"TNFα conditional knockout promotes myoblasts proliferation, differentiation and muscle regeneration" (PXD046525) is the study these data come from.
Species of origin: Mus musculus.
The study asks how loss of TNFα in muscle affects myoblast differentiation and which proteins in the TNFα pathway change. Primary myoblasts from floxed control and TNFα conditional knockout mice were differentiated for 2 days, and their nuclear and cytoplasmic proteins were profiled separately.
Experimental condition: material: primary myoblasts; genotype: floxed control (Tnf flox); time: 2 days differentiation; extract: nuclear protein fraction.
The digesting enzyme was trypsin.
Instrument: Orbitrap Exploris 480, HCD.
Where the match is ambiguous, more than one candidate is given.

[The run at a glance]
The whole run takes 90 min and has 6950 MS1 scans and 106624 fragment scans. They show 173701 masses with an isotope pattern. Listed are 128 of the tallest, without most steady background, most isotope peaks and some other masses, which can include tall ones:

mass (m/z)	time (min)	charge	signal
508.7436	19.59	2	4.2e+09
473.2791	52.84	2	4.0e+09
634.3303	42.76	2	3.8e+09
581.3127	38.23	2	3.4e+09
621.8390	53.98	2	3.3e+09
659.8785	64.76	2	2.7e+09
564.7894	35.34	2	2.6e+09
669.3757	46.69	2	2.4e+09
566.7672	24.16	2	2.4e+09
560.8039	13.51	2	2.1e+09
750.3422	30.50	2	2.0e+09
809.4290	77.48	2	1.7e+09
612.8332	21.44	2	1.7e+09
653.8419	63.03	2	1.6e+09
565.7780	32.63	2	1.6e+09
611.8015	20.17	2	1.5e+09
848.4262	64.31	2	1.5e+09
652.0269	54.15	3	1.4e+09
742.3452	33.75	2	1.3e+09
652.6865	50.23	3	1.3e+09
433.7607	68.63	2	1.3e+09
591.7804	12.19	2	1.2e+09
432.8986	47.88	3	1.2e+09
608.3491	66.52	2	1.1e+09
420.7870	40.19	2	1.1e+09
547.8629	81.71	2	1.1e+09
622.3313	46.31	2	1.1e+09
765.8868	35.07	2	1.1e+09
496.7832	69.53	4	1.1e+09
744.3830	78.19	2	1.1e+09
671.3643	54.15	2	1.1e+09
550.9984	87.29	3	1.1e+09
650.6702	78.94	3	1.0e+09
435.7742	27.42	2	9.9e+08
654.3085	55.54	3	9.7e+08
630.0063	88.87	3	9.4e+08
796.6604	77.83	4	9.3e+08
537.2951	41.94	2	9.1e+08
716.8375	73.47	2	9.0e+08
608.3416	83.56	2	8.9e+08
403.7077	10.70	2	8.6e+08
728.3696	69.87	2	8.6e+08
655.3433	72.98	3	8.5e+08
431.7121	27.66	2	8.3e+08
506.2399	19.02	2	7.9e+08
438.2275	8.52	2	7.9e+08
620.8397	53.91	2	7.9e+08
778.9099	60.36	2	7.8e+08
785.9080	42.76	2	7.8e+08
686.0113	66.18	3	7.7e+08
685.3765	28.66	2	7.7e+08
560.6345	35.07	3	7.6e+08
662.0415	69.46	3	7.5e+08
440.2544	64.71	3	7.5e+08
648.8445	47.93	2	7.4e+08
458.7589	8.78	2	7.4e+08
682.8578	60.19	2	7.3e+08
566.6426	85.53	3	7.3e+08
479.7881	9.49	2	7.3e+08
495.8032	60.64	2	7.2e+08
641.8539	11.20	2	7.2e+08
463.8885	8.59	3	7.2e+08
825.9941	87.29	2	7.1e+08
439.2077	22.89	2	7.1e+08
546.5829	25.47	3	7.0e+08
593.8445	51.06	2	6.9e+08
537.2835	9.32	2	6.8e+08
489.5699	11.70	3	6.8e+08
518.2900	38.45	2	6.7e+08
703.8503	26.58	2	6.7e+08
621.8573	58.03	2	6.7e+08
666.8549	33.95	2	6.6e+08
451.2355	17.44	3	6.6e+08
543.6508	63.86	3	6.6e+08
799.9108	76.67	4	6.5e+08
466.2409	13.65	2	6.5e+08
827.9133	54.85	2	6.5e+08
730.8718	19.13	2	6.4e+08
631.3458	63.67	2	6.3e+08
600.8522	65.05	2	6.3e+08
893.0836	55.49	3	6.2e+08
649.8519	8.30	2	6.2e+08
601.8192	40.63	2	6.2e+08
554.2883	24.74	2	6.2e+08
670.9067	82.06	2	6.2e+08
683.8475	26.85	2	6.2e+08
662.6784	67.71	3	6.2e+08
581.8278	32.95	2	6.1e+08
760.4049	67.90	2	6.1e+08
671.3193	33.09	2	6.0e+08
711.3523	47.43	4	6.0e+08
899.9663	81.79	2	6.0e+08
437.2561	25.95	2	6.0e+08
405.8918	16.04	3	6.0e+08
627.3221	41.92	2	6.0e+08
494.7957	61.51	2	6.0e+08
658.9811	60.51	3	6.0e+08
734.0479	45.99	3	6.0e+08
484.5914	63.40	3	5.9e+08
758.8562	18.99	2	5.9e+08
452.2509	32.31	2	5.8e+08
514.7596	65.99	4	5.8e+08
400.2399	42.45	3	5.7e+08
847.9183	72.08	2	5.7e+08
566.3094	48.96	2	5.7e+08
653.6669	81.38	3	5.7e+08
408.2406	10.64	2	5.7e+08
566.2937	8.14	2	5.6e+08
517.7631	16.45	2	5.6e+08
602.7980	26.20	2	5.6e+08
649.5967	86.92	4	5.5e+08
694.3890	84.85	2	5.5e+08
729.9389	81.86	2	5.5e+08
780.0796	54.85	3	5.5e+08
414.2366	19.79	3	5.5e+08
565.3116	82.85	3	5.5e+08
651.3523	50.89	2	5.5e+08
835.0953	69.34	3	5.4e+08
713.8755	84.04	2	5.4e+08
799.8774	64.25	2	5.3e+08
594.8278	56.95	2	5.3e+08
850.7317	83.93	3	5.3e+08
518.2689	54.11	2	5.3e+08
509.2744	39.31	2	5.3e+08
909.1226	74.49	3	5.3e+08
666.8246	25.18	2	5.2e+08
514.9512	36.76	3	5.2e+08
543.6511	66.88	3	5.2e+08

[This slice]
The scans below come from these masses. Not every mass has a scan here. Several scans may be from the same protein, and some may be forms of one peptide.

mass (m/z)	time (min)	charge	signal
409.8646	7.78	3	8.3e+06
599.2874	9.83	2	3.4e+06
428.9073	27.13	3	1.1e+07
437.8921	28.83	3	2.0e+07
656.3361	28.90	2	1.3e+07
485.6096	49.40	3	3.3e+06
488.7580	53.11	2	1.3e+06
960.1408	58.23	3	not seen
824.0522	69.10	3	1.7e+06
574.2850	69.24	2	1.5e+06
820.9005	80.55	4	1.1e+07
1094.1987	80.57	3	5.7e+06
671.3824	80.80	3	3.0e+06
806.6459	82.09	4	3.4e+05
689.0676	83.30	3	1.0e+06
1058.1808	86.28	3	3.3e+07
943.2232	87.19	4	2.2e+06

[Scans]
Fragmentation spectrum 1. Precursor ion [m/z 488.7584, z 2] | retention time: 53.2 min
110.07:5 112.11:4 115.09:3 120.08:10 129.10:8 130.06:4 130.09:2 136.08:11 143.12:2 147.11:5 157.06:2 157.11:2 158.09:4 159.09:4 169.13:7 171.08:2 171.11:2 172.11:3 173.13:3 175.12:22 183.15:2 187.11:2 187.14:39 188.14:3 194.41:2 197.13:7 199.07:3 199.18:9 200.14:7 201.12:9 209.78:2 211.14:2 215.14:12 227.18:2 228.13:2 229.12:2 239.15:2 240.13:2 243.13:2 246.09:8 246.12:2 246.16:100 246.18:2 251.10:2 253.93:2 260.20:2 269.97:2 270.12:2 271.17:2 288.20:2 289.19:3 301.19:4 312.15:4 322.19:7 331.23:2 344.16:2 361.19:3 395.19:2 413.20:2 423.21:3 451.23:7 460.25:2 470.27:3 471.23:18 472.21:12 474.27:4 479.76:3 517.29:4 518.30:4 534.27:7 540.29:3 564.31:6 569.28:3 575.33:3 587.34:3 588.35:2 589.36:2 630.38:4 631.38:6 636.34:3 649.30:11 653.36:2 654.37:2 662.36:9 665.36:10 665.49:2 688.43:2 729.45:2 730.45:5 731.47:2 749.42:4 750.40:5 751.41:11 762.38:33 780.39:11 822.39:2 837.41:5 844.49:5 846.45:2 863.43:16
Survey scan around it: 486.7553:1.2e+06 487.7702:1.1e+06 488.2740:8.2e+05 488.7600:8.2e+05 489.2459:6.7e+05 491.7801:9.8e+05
Peptide matches: {"(+26)-IGDTIEFR": 0.75, "anything else": 0.25}
Protein: NADH-cytochrome b5 reductase 3 (Cyb5r3, Q9DCN2), if the peptide is right
Fragment annotation:
175.12 → y1+
322.19 → y2+
451.23 → y3+
564.31 → y4+
665.36 → y5+
780.39 → y6+
837.41 → y7+
197.13 → b2+
312.15 → b3+
413.20 → b4+
157.11 → y1-H2O+
158.09 → y1-NH3+
762.38 → y6-H2O+
395.19 → b4-H2O+
112.11 → a1+
169.13 → a2+
479.76 → precursor-H2O++
120.08 → imm F

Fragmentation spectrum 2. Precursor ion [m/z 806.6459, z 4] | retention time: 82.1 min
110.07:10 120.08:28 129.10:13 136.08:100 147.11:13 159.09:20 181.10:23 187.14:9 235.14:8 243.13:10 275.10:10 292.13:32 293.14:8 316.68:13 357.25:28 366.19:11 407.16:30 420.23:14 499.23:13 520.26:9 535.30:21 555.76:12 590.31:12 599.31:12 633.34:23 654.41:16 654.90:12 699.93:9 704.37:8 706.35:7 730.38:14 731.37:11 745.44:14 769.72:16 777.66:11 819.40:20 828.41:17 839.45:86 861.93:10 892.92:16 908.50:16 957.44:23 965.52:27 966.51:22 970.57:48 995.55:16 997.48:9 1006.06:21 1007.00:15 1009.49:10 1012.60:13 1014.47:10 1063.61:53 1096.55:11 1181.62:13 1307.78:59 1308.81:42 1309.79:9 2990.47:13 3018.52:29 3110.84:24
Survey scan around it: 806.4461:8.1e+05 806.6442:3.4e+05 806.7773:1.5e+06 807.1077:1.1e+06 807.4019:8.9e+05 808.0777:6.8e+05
Peptide matches: {"VHGQLPLYGMTIEESEEEWGVPHCLTLR": 0.90}
Protein: FERM, ARHGEF and pleckstrin domain-containing protein 1 (Farp1, F8VPU2)
Fragment annotation:
839.45 → y7+
420.23 → y7++
995.55 → y9+
1181.62 → y10+
535.30 → b5+
316.68 → b6++
745.44 → b7+
908.50 → b8+
965.52 → b9+
1096.55 → b10+
599.31 → b11++
828.41 → b15++
892.92 → b16++
957.44 → b17++
590.31 → b11-H2O++
819.40 → b15-H2O++
110.07 → imm H
136.08 → imm Y
159.09 → imm W

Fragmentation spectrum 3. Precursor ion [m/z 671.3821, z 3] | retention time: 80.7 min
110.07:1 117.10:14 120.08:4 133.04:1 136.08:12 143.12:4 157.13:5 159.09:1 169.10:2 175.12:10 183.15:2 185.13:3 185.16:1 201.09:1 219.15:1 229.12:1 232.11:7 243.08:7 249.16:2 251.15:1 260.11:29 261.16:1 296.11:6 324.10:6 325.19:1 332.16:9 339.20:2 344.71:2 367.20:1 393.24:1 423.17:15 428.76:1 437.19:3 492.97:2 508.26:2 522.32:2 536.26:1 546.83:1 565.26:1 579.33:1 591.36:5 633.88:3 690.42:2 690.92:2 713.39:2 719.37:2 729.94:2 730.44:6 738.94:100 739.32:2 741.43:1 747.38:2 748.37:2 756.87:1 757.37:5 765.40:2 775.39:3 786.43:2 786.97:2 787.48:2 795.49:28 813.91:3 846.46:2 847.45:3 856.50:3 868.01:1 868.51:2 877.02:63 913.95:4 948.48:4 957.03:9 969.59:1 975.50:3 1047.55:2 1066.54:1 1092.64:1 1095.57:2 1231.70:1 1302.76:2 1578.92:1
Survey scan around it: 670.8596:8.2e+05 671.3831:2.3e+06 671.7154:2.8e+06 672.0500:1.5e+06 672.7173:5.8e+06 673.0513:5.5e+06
Peptide matches: {"VC(cam)YLPLNTFLLRPLHR": 0.99}
Protein: FERM, ARHGEF and pleckstrin domain-containing protein 1 (Farp1, F8VPU2)
Fragment annotation:
175.12 → y1+
522.32 → y4+
633.88 → y10++
690.42 → y11++
738.94 → y12++
795.49 → y13++
877.02 → y14++
957.03 → y15++
260.11 → b2+
423.17 → b3+
536.26 → b4+
729.94 → y12-H2O++
730.44 → y12-NH3++
786.97 → y13-NH3++
868.01 → y14-H2O++
868.51 → y14-NH3++
232.11 → a2+
508.26 → a4+
251.15 → int(LH)
296.11 → int(C(cam)Y-CO)
324.10 → int(C(cam)Y)
325.19 → int(PLN)
437.19 → int(C(cam)YL)
110.07 → imm H
120.08 → imm F
133.04 → imm C(cam)
136.08 → imm Y
690.92 → y11++ isotope

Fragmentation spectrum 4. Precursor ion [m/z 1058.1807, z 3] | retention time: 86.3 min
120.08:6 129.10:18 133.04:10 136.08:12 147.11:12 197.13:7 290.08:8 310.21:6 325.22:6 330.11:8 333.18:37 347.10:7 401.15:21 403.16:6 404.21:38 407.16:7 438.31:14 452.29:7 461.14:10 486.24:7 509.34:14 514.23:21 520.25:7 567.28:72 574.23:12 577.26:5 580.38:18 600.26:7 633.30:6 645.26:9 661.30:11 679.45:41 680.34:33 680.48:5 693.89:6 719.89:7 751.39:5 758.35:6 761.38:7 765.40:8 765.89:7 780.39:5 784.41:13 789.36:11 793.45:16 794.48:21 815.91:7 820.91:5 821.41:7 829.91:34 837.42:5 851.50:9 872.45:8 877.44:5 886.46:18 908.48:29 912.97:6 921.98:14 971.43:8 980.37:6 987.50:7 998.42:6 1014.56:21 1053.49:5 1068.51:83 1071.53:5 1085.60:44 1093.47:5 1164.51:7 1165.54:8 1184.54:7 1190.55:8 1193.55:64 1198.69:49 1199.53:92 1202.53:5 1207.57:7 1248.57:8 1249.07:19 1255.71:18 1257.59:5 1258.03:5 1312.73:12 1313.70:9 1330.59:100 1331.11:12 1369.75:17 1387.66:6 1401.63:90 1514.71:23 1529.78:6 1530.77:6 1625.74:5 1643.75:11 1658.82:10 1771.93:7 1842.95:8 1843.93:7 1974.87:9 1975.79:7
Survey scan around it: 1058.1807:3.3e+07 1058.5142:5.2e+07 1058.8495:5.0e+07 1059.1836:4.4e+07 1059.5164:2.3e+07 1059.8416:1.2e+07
Peptide matches: {"KPVIAAVN(deam)GYALGGGC(cam)ELAMMC(cam)DIIYAGEK": 0.99}
Protein: Enoyl-CoA hydratase, mitochondrial (Echs1, Q8BH95)
Fragment annotation:
147.11 → y1+
333.18 → y3+
404.21 → y4+
567.28 → y5+
793.45 → y7+
908.48 → y8+
1068.51 → y9+
1330.59 → y11+
1401.63 → y12+
1514.71 → y13+
1643.75 → y14+
325.22 → b3+
438.31 → b4+
509.34 → b5+
580.38 → b6+
679.45 → b7+
794.48 → b8+
851.50 → b9+
1014.56 → b10+
1085.60 → b11+
1198.69 → b12+
1255.71 → b13+
1312.73 → b14+
1369.75 → b15+
1529.78 → b16+
765.40 → b16++
1658.82 → b17+
829.91 → b17++
886.46 → b18++
1842.95 → b19+
921.98 → b19++
987.50 → b20++
1190.55 → b23++
129.10 → y1-H2O+
1625.74 → y14-H2O+
820.91 → b17-H2O++
912.97 → b19-H2O++
197.13 → int(PV)
290.08 → int(C(cam)E)
310.21 → int(PVI)
347.10 → int(GC(cam)E)
403.16 → int(C(cam)EL)
407.16 → int(N(deam)GYA)
452.29 → int(PVIAA)
133.04 → imm C(cam)
136.08 → imm Y
821.41 → b17-H2O++ isotope

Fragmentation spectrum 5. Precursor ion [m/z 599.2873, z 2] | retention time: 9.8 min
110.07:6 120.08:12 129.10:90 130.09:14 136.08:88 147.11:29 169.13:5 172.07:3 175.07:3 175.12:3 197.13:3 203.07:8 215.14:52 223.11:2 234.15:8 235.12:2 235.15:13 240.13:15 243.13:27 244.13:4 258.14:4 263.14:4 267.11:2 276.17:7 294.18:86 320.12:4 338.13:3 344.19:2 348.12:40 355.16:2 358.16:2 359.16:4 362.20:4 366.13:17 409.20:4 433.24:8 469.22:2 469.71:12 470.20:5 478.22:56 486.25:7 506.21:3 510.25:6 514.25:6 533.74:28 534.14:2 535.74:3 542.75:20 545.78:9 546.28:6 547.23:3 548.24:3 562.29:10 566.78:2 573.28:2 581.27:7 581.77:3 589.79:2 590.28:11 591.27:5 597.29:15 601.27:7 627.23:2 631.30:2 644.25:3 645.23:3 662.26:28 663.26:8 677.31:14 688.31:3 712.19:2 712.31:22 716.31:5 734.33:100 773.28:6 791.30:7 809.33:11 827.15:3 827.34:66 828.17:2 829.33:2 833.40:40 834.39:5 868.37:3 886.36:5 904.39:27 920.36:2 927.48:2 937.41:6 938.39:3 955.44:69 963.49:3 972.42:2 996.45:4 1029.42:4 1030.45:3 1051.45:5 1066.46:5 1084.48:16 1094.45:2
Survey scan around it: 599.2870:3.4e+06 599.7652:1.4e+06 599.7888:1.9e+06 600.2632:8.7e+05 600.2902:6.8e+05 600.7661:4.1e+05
Peptide matches: {"LEKDDSTDFK": 0.99}
Protein: Protein phosphatase 1 regulatory subunit 12A (Ppp1r12a, Q9DBR7)
Fragment annotation:
147.11 → y1+
294.18 → y2+
409.20 → y3+
510.25 → y4+
597.29 → y5+
712.31 → y6+
827.34 → y7+
955.44 → y8+
478.22 → y8++
1084.48 → y9+
542.75 → y9++
243.13 → b2+
486.25 → b4+
601.27 → b5+
688.31 → b6+
904.39 → b8+
1051.45 → b9+
129.10 → y1-H2O+
130.09 → y1-NH3+
276.17 → y2-H2O+
809.33 → y7-H2O+
469.22 → y8-H2O++
469.71 → y8-NH3++
1066.46 → y9-H2O+
533.74 → y9-H2O++
215.14 → a2+
573.28 → a5+
590.28 → precursor-H2O++
175.07 → int(DS-CO)
203.07 → int(DS)
240.13 → int(EK-H2O)
258.14 → int(EK)
359.16 → int(KDD)
120.08 → imm F

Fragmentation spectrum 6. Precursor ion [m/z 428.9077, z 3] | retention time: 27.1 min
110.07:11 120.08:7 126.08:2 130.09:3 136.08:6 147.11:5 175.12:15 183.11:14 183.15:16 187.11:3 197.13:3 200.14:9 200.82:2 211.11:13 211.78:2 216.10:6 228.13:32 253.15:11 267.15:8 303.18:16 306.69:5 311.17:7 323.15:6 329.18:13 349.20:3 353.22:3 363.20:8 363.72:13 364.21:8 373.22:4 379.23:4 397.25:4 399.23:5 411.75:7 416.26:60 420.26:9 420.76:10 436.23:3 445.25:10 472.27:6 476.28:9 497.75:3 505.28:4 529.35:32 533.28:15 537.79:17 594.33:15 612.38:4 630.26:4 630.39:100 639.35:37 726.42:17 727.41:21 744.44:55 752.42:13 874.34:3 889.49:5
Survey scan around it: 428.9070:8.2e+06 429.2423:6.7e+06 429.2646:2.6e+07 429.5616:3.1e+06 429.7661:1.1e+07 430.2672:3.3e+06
Peptide matches: {"PIGQHIYLSTR": 0.99}
Protein: NADH-cytochrome b5 reductase 3 (Cyb5r3, Q9DCN2)
Fragment annotation:
175.12 → y1+
363.20 → y3+
476.28 → y4+
639.35 → y5+
752.42 → y6+
889.49 → y7+
445.25 → y7++
537.79 → y9++
594.33 → y10++
533.28 → b5+
267.15 → b5++
505.28 → b9++
311.17 → y5-H2O++
183.15 → a2+
323.15 → int(GQH)
436.23 → int(IGQH)
110.07 → imm H
136.08 → imm Y

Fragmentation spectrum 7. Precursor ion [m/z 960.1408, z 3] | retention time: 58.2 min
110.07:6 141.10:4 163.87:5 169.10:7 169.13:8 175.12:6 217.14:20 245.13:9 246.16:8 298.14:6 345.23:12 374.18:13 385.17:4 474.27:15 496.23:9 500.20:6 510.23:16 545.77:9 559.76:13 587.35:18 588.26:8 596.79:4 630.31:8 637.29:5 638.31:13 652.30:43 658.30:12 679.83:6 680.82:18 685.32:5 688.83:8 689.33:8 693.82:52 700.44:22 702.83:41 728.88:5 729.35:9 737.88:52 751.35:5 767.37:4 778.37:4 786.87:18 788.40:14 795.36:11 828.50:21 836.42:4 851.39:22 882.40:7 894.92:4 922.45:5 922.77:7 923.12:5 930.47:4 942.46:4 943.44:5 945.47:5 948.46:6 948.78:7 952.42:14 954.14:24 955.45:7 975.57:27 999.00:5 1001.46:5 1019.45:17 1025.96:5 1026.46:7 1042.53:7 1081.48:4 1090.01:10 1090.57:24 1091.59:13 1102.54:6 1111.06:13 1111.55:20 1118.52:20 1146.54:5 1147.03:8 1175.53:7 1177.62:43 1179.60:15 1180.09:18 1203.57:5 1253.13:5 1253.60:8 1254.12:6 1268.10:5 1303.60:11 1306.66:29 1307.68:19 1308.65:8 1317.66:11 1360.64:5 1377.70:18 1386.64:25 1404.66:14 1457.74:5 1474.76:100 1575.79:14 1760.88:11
Peptide matches: {"IMEFHHSHVGQTPAESDFQLLEVAR": 0.99}
Protein: FERM, ARHGEF and pleckstrin domain-containing protein 1 (Farp1, F8VPU2)
Fragment annotation:
175.12 → y1+
246.16 → y2+
345.23 → y3+
474.27 → y4+
587.35 → y5+
700.44 → y6+
828.50 → y7+
975.57 → y8+
1177.62 → y10+
1306.66 → y11+
1377.70 → y12+
1474.76 → y13+
737.88 → y13++
1575.79 → y14+
788.40 → y14++
1760.88 → y16+
999.00 → y18++
1042.53 → y19++
1111.06 → y20++
1253.13 → y22++
922.45 → y24+++
245.13 → b2+
374.18 → b3+
658.30 → b5+
795.36 → b6+
882.40 → b7+
1019.45 → b8+
510.23 → b8++
1118.52 → b9+
559.76 → b9++
1175.53 → b10+
1303.60 → b11+
652.30 → b11++
1404.66 → b12+
702.83 → b12++
751.35 → b13++
786.87 → b14++
851.39 → b15++
894.92 → b16++
952.42 → b17++
1025.96 → b18++
1146.54 → b20++
1457.74 → y13-NH3+
728.88 → y13-H2O++
1102.54 → y20-NH3++
1386.64 → b12-H2O+
693.82 → b12-H2O++
778.37 → b14-NH3++
1081.48 → b19-NH3++
217.14 → a2+
630.31 → a5+
767.37 → a6+
954.14 → precursor-H2O+++
141.10 → int(PA-CO)
169.10 → int(PA)
298.14 → int(PAE)
385.17 → int(PAES)
500.20 → int(PAESD)
110.07 → imm H
1026.46 → b18++ isotope
1111.55 → y20++ isotope
1147.03 → b20++ isotope

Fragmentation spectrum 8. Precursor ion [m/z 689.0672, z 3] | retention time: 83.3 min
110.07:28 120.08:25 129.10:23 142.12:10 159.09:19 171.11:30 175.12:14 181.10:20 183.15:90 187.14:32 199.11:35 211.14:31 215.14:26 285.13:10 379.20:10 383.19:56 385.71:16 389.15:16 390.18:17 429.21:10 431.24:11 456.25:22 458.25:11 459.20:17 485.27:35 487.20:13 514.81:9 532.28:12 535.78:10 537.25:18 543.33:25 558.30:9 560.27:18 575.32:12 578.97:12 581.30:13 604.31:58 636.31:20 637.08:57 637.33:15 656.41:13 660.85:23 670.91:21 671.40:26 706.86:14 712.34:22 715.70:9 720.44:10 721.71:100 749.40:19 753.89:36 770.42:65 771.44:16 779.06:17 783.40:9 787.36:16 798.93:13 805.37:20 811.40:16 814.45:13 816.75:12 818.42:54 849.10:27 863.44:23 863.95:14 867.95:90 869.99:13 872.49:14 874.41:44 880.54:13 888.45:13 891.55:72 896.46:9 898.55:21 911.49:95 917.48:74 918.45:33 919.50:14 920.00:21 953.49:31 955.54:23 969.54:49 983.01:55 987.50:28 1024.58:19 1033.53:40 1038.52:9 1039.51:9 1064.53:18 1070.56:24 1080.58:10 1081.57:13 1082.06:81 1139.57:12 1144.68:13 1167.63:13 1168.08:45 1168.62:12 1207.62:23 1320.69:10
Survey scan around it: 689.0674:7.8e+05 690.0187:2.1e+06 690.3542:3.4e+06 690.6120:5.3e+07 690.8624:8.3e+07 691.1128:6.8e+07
Peptide matches: {"QPHVLLPLPTPTDLPGLTR": 0.90}
Protein: Mediator of RNA polymerase II transcription subunit 26 (Med26, Q7TN02)
Fragment annotation:
175.12 → y1+
543.33 → y5+
656.41 → y6+
771.44 → y7+
872.49 → y8+
969.54 → y9+
485.27 → y9++
1167.63 → y11+
575.32 → b5+
898.55 → b8+
558.30 → b5-NH3+
671.40 → b6-NH3+
880.54 → b8-H2O+
110.07 → imm H

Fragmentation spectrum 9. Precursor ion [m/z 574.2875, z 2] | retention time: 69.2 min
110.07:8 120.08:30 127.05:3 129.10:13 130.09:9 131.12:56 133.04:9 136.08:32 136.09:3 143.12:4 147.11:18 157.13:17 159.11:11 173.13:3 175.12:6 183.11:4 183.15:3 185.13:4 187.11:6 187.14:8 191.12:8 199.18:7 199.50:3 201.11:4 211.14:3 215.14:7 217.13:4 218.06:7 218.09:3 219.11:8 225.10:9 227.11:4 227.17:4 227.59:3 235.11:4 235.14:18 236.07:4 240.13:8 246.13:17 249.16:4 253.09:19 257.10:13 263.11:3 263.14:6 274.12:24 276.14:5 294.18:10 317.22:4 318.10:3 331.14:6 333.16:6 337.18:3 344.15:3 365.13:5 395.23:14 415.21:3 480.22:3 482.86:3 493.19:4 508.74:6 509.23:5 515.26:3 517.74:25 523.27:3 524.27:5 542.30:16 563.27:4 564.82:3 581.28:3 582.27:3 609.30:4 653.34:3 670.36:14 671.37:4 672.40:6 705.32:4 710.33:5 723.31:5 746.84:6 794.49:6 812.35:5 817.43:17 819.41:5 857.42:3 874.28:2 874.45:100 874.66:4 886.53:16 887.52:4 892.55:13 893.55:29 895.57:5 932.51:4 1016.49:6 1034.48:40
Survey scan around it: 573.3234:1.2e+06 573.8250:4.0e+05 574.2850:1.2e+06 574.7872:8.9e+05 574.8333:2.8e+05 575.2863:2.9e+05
Peptide matches: {"LC(cam)GFQFTFK": 0.99}
Protein: DnaJ homolog subfamily A member 2 (Dnaja2, Q9QYJ0)
Fragment annotation:
147.11 → y1+
294.18 → y2+
395.23 → y3+
542.30 → y4+
670.36 → y5+
817.43 → y6+
874.45 → y7+
1034.48 → y8+
517.74 → y8++
274.12 → b2+
331.14 → b3+
129.10 → y1-H2O+
130.09 → y1-NH3+
263.14 → y4-NH3++
857.42 → y7-NH3+
508.74 → y8-H2O++
509.23 → y8-NH3++
246.13 → a2+
218.06 → int(C(cam)G)
276.14 → int(FQ)
333.16 → int(GFQ)
365.13 → int(C(cam)GF)
493.19 → int(C(cam)GFQ)
120.08 → imm F
133.04 → imm C(cam)

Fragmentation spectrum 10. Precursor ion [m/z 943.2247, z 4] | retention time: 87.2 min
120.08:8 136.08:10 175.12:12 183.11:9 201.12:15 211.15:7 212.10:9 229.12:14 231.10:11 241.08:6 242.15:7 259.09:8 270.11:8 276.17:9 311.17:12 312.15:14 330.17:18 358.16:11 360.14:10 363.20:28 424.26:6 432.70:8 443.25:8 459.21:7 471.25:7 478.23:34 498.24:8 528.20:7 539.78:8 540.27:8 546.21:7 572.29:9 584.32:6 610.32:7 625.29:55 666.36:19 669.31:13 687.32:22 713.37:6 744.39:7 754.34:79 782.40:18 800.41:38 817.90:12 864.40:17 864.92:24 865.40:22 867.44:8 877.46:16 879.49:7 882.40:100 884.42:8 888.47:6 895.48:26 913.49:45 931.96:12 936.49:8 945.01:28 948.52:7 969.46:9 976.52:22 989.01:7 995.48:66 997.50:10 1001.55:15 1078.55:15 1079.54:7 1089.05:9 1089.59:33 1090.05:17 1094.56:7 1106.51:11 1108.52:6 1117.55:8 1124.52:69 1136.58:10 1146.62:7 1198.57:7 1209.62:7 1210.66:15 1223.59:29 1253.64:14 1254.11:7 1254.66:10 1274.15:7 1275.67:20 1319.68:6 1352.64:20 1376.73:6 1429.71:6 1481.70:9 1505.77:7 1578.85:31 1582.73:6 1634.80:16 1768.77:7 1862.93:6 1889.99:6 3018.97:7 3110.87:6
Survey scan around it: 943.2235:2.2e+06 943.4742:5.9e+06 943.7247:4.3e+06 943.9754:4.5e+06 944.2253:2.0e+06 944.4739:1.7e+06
Peptide matches: {"LSELEDLLPSRPEVPNVIGETEEVELQEFDSTR": 0.99}
Protein: DnaJ homolog subfamily A member 2 (Dnaja2, Q9QYJ0)
Fragment annotation:
175.12 → y1+
276.17 → y2+
363.20 → y3+
478.23 → y4+
625.29 → y5+
754.34 → y6+
882.40 → y7+
995.48 → y8+
498.24 → y8++
1124.52 → y9+
1223.59 → y10+
1352.64 → y11+
1582.73 → y13+
201.12 → b2+
330.17 → b3+
443.25 → b4+
572.29 → b5+
687.32 → b6+
800.41 → b7+
913.49 → b8+
1578.85 → b14+
895.48 → b16++
945.01 → b17++
1001.55 → b18++
1209.62 → b22++
1274.15 → b23++
432.70 → y7-H2O++
1106.51 → y9-H2O+
183.11 → b2-H2O+
312.15 → b3-H2O+
669.31 → b6-H2O+
782.40 → b7-H2O+
936.49 → b17-NH3++
1136.58 → b21-NH3++
211.15 → int(LP)
212.10 → int(PN)
229.12 → int(DL)
231.10 → int(ET)
241.08 → int(EE-H2O)
242.15 → int(LQ)
259.09 → int(EE)
311.17 → int(VPN)
358.16 → int(LED)
360.14 → int(ETE)
424.26 → int(PNVI)
459.21 → int(SELE)
471.25 → int(LEDL)
610.32 → int(PNVIGE)
666.36 → int(PSRPEV)
120.08 → imm F

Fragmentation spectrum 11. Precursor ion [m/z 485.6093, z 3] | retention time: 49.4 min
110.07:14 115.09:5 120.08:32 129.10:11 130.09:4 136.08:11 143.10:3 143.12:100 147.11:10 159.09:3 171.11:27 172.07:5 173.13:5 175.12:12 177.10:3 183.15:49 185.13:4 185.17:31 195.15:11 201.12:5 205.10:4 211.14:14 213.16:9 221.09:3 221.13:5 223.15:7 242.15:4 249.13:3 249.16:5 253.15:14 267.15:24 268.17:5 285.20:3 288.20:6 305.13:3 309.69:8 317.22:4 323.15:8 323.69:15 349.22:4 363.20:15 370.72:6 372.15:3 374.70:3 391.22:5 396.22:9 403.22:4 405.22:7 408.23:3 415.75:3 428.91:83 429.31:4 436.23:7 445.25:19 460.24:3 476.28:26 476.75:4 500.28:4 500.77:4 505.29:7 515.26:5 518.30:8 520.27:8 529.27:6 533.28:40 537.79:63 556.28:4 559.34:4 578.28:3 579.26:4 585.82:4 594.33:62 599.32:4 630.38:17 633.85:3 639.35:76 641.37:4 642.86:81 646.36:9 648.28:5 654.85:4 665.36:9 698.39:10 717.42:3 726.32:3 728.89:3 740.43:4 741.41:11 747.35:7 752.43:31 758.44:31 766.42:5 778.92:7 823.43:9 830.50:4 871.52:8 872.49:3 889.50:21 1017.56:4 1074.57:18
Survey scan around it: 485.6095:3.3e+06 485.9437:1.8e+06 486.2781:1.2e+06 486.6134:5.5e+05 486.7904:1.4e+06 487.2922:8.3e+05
Compared with scan 6, the neutral mass is about 170.10 Da heavier. Shared peaks include that scan's y3+, y4+, y5+, y6+, y7+, y7++, y9++ and y10++.
Peptide matches: {"GLPIGQHIYLSTR": 0.99}
Protein: NADH-cytochrome b5 reductase 3 (Cyb5r3, Q9DCN2)
Fragment annotation:
175.12 → y1+
363.20 → y3+
476.28 → y4+
639.35 → y5+
752.43 → y6+
889.50 → y7+
445.25 → y7++
1017.56 → y8+
1074.57 → y9+
537.79 → y9++
594.33 → y10++
642.86 → y11++
428.91 → y11+++
171.11 → b2+
268.17 → b3+
500.28 → y8-H2O++
500.77 → y8-NH3++
529.27 → y9-NH3++
585.82 → y10-NH3++
633.85 → y11-H2O++
143.12 → a2+
173.13 → int(LS-CO)
183.15 → int(LP-CO)
201.12 → int(LS)
211.14 → int(LP)
323.15 → int(GQH)
396.22 → int(PIGQ)
436.23 → int(IGQH)
533.28 → int(PIGQH)
646.36 → int(PIGQHI)
110.07 → imm H
136.08 → imm Y

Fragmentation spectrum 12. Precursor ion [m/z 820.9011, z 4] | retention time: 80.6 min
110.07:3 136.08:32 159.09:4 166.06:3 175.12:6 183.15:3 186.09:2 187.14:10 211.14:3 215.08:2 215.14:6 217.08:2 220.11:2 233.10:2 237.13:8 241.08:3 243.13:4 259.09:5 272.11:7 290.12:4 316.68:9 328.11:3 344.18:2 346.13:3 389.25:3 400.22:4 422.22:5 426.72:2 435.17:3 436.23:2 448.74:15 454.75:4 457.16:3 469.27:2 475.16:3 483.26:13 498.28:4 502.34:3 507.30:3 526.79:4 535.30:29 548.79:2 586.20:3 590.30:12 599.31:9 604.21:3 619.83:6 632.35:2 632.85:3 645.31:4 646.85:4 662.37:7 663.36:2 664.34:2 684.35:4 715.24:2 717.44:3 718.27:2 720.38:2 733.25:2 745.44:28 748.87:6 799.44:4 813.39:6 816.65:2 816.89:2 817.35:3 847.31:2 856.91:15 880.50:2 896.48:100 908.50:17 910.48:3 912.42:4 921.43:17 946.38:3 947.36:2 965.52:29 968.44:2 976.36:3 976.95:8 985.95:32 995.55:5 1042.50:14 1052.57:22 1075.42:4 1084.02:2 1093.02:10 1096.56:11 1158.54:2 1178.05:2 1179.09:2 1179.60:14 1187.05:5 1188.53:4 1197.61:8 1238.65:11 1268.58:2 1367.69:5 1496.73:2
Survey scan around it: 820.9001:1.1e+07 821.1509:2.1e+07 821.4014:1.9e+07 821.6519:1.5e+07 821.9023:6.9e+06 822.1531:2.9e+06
Compared with scan 2, this peptide measures about 57.02 Da heavier. Shared peaks include scan 2's b5+, b6++, b7+, b8+, b9+, b10+ and b11++. Moved by the same mass, divided by the ion's charge: that scan's y7+ to 896.48, y7++ to 448.74, y9+ to 1052.57, y10+ to 1238.65.
Peptide matches: {"VHGQLPLYGMTIEESEEEWGVPHC(cam)LTLR": 0.99}
Protein: FERM, ARHGEF and pleckstrin domain-containing protein 1 (Farp1, F8VPU2)
Fragment annotation:
175.12 → y1+
389.25 → y3+
502.34 → y4+
662.37 → y5+
400.22 → y6++
896.48 → y7+
448.74 → y7++
995.55 → y8+
498.28 → y8++
1052.57 → y9+
526.79 → y9++
1238.65 → y10+
619.83 → y10++
1367.69 → y11+
684.35 → y11++
1496.73 → y12+
748.87 → y12++
813.39 → y13++
856.91 → y14++
921.43 → y15++
985.95 → y16++
1042.50 → y17++
1093.02 → y18++
1158.54 → y19++
1187.05 → y20++
1268.58 → y21++
237.13 → b2+
422.22 → b4+
535.30 → b5+
632.35 → b6+
316.68 → b6++
745.44 → b7+
908.50 → b8+
454.75 → b8++
965.52 → b9+
483.26 → b9++
1096.56 → b10+
548.79 → b10++
1197.61 → b11+
599.31 → b11++
720.38 → b13++
912.42 → y15-H2O++
976.95 → y16-H2O++
1084.02 → y18-H2O++
1178.05 → y20-H2O++
1179.60 → b11-H2O+
590.30 → b11-H2O++
646.85 → b12-H2O++
507.30 → a5+
717.44 → a7+
816.65 → precursor-NH3++++
183.15 → int(LP-CO)
186.09 → int(GQ)
187.14 → int(TI-CO)
211.14 → int(LP)
215.08 → int(MT-H2O)
215.14 → int(TI)
217.08 → int(ES)
233.10 → int(MT)
241.08 → int(EE-H2O)
243.13 → int(IE)
259.09 → int(EE)
272.11 → int(GMT-H2O)
290.12 → int(GMT)
328.11 → int(EES-H2O)
344.18 → int(TIE)
346.13 → int(EES)
436.23 → int(HGQL)
475.16 → int(EESE)
110.07 → imm H
136.08 → imm Y
159.09 → imm W
816.89 → precursor-NH3++++ isotope

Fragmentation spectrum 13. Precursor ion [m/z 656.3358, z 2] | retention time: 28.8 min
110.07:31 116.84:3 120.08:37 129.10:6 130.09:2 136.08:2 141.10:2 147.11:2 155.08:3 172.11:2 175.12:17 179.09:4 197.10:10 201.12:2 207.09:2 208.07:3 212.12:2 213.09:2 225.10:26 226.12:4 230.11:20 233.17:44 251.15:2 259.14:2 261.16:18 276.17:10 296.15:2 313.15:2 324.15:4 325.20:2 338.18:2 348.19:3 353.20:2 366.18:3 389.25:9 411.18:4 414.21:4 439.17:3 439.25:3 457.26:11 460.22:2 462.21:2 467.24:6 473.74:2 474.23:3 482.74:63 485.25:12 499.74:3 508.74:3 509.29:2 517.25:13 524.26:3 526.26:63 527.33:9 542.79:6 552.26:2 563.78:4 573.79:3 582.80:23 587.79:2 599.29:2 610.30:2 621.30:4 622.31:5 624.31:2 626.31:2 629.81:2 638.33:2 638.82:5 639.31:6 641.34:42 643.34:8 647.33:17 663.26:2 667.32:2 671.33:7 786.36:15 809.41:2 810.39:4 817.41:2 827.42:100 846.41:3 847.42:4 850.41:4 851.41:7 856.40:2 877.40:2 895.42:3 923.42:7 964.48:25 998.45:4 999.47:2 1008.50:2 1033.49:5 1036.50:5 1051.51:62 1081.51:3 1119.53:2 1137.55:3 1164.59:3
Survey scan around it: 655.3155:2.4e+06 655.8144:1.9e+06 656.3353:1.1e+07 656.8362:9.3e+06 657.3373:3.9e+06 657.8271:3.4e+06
Peptide matches: {"FLSHWDHITR": 0.99}
Protein: Enoyl-CoA hydratase, mitochondrial (Echs1, Q8BH95)
Fragment annotation:
175.12 → y1+
276.17 → y2+
389.25 → y3+
641.34 → y5+
827.42 → y6+
414.21 → y6++
964.48 → y7+
482.74 → y7++
1051.51 → y8+
526.26 → y8++
1164.59 → y9+
582.80 → y9++
261.16 → b2+
348.19 → b3+
485.25 → b4+
671.33 → b5+
786.36 → b6+
923.42 → b7+
462.21 → b7++
1036.50 → b8+
1137.55 → b9+
259.14 → y2-NH3+
509.29 → y4-NH3+
624.31 → y5-NH3+
809.41 → y6-H2O+
810.39 → y6-NH3+
473.74 → y7-H2O++
474.23 → y7-NH3++
1033.49 → y8-H2O+
517.25 → y8-H2O++
573.79 → y9-H2O++
467.24 → b4-H2O+
1119.53 → b9-H2O+
233.17 → a2+
457.26 → a4+
643.34 → a5+
895.42 → a7+
1008.50 → a8+
647.33 → precursor-H2O++
197.10 → int(SH-CO)
201.12 → int(LS)
207.09 → int(SH-H2O)
225.10 → int(SH)
251.15 → int(HI)
296.15 → int(HW-CO)
324.15 → int(HW)
338.18 → int(LSH)
366.18 → int(DHI)
411.18 → int(SHW)
439.17 → int(HWD)
552.26 → int(WDHI)
110.07 → imm H
120.08 → imm F

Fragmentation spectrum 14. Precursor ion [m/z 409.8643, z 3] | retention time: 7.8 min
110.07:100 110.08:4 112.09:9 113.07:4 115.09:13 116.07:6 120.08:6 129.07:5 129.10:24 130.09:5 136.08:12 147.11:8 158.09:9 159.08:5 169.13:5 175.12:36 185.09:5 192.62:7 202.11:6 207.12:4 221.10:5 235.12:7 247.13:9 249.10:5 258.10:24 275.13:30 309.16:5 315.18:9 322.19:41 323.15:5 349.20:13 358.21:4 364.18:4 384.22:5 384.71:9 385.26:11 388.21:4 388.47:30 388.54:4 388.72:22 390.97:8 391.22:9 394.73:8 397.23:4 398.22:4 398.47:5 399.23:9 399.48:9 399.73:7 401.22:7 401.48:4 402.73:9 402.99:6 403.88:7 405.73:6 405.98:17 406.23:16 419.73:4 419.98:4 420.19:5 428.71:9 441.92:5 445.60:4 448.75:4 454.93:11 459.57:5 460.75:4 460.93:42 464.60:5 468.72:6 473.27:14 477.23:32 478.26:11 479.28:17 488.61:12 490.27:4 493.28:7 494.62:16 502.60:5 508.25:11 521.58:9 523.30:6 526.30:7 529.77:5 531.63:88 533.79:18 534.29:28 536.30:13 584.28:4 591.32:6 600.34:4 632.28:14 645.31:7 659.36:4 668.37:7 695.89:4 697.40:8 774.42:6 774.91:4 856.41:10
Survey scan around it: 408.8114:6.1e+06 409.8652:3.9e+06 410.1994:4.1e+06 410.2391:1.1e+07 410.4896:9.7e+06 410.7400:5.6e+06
Peptide matches: {"HHPPNHADFR": 0.99}
Protein: FERM, ARHGEF and pleckstrin domain-containing protein 1 (Farp1, F8VPU2)
Fragment annotation:
175.12 → y1+
322.19 → y2+
508.25 → y4+
645.31 → y5+
856.41 → y7+
428.71 → y7++
477.23 → y8++
364.18 → y9+++
275.13 → b2+
235.12 → b4++
158.09 → y1-NH3+
468.72 → y8-NH3++
247.13 → a2+
309.16 → int(PPN)
632.28 → int(PPNHAD)
110.07 → imm H
112.09 → imm R-NH3
120.08 → imm F

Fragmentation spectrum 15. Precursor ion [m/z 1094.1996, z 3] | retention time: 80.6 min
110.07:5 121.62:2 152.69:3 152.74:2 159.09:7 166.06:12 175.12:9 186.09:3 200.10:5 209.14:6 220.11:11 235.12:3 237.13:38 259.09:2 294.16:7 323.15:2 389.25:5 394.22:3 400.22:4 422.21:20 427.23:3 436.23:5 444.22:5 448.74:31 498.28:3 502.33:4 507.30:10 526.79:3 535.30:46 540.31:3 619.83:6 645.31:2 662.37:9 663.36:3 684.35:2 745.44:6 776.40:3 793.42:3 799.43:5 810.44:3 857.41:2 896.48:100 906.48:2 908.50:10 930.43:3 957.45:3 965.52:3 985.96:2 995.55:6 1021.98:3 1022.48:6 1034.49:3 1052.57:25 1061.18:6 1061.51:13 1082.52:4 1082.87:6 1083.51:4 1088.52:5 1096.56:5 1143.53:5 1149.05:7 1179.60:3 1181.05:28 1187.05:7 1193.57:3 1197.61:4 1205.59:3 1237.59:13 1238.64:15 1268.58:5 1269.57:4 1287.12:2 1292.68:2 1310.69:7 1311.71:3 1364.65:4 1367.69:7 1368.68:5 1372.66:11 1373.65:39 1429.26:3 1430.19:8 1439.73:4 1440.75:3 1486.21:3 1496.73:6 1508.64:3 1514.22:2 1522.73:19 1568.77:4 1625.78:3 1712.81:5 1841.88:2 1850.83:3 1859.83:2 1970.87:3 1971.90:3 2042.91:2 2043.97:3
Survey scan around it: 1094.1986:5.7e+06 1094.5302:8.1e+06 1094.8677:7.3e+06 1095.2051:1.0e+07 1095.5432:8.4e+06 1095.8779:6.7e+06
The same neutral mass as scan 12, in a different charge state and at about the same time. The peaks in common include scan 12's y10+, y10++, y11+, y11++, y12+, y16++, y20++ and y21++.
Peptide matches: {"VHGQLPLYGMTIEESEEEWGVPHC(cam)LTLR": 0.99}
Protein: FERM, ARHGEF and pleckstrin domain-containing protein 1 (Farp1, F8VPU2)
Fragment annotation:
175.12 → y1+
389.25 → y3+
502.33 → y4+
662.37 → y5+
799.43 → y6+
400.22 → y6++
896.48 → y7+
448.74 → y7++
995.55 → y8+
498.28 → y8++
1052.57 → y9+
526.79 → y9++
1238.64 → y10+
619.83 → y10++
1367.69 → y11+
684.35 → y11++
1496.73 → y12+
1625.78 → y13+
1712.81 → y14+
1970.87 → y16+
985.96 → y16++
1187.05 → y20++
1268.58 → y21++
1373.65 → y23++
1430.19 → y24++
1522.73 → y26++
1061.18 → y27+++
237.13 → b2+
294.16 → b3+
422.21 → b4+
535.30 → b5+
745.44 → b7+
908.50 → b8+
965.52 → b9+
1096.56 → b10+
1197.61 → b11+
1310.69 → b12+
1439.73 → b13+
1568.77 → b14+
957.45 → b17++
2042.91 → b18+
1021.98 → b18++
1143.53 → b20++
1364.65 → y23-H2O++
1514.22 → y26-NH3++
1179.60 → b11-H2O+
1292.68 → b12-H2O+
209.14 → a2+
394.22 → a4+
507.30 → a5+
1088.52 → precursor-NH3+++
186.09 → int(GQ)
235.12 → int(PH)
259.09 → int(EE)
323.15 → int(HGQ)
436.23 → int(HGQL)
110.07 → imm H
159.09 → imm W
1022.48 → b18++ isotope
1061.51 → y27+++ isotope

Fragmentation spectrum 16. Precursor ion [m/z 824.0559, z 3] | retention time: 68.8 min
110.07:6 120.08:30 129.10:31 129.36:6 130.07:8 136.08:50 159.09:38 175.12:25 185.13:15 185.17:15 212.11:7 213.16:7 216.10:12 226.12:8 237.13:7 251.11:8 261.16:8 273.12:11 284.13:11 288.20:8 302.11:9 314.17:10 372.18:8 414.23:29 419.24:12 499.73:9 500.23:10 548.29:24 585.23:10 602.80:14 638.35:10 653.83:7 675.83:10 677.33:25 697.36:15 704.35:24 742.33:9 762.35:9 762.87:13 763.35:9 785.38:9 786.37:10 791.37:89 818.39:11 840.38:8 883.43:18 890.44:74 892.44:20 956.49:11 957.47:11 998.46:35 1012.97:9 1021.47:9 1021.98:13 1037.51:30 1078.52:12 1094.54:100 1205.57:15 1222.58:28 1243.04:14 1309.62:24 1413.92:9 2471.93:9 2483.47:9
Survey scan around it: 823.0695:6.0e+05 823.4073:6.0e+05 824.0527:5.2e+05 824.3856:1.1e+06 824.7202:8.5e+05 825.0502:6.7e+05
Peptide matches: {"VDKAPDAWDYSQGFVNEEMIR": 0.99}
Protein: NADH-cytochrome b5 reductase 3 (Cyb5r3, Q9DCN2)
Fragment annotation:
175.12 → y1+
288.20 → y2+
419.24 → y3+
548.29 → y4+
677.33 → y5+
791.37 → y6+
890.44 → y7+
1037.51 → y8+
1094.54 → y9+
1222.58 → y10+
1309.62 → y11+
414.23 → b4+
697.36 → b7+
883.43 → b8+
998.46 → b9+
499.73 → b9++
840.38 → b15++
1205.57 → y10-NH3+
602.80 → y10-H2O++
216.10 → int(SQ)
284.13 → int(APD)
302.11 → int(WD)
585.23 → int(PDAWD)
120.08 → imm F
136.08 → imm Y
159.09 → imm W
500.23 → b9++ isotope

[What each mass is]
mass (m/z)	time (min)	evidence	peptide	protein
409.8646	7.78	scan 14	HHPPNHADFR	Farp1
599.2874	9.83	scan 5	LEKDDSTDFK	Ppp1r12a
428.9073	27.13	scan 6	PIGQHIYLSTR	Cyb5r3
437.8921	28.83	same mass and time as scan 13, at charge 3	FLSHWDHITR	Echs1
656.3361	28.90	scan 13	FLSHWDHITR	Echs1
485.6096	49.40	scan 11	GLPIGQHIYLSTR	Cyb5r3
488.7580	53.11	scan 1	(+26)-IGDTIEFR (uncertain)	Cyb5r3, if the peptide is right
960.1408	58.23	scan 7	IMEFHHSHVGQTPAESDFQLLEVAR	Farp1
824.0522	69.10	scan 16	VDKAPDAWDYSQGFVNEEMIR	Cyb5r3
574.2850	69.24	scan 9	LC(cam)GFQFTFK	Dnaja2
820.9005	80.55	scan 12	VHGQLPLYGMTIEESEEEWGVPHC(cam)LTLR	Farp1
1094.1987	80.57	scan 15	VHGQLPLYGMTIEESEEEWGVPHC(cam)LTLR	Farp1
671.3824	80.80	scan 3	VC(cam)YLPLNTFLLRPLHR	Farp1
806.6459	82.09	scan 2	VHGQLPLYGMTIEESEEEWGVPHCLTLR	Farp1
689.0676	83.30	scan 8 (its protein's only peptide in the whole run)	QPHVLLPLPTPTDLPGLTR	Med26 (rests on one peptide)
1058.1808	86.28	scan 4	KPVIAAVN(deam)GYALGGGC(cam)ELAMMC(cam)DIIYAGEK	Echs1
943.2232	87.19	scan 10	LSELEDLLPSRPEVPNVIGETEEVELQEFDSTR	Dnaja2

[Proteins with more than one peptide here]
- Scans 2, 3, 7, 12, 14 and 15: 4 peptides of FERM, ARHGEF and pleckstrin domain-containing protein 1 (Farp1, F8VPU2). These scans cover residues 196-220, 676-691, 705-714 and 804-831 of its 1048 residues.
- Scans 4 and 13: 2 peptides of Enoyl-CoA hydratase, mitochondrial (Echs1, Q8BH95). These scans cover residues 116-125 and 128-157 of its 290 residues.
- Scans 6, 11 and 16: 3 peptides of NADH-cytochrome b5 reductase 3 (Cyb5r3, Q9DCN2). These scans cover residues 72-84 and 239-259 of its 301 residues. Scan 1 may belong here too.
- Scans 9 and 10: 2 peptides of DnaJ homolog subfamily A member 2 (Dnaja2, Q9QYJ0). These scans cover residues 279-287 and 348-380 of its 412 residues.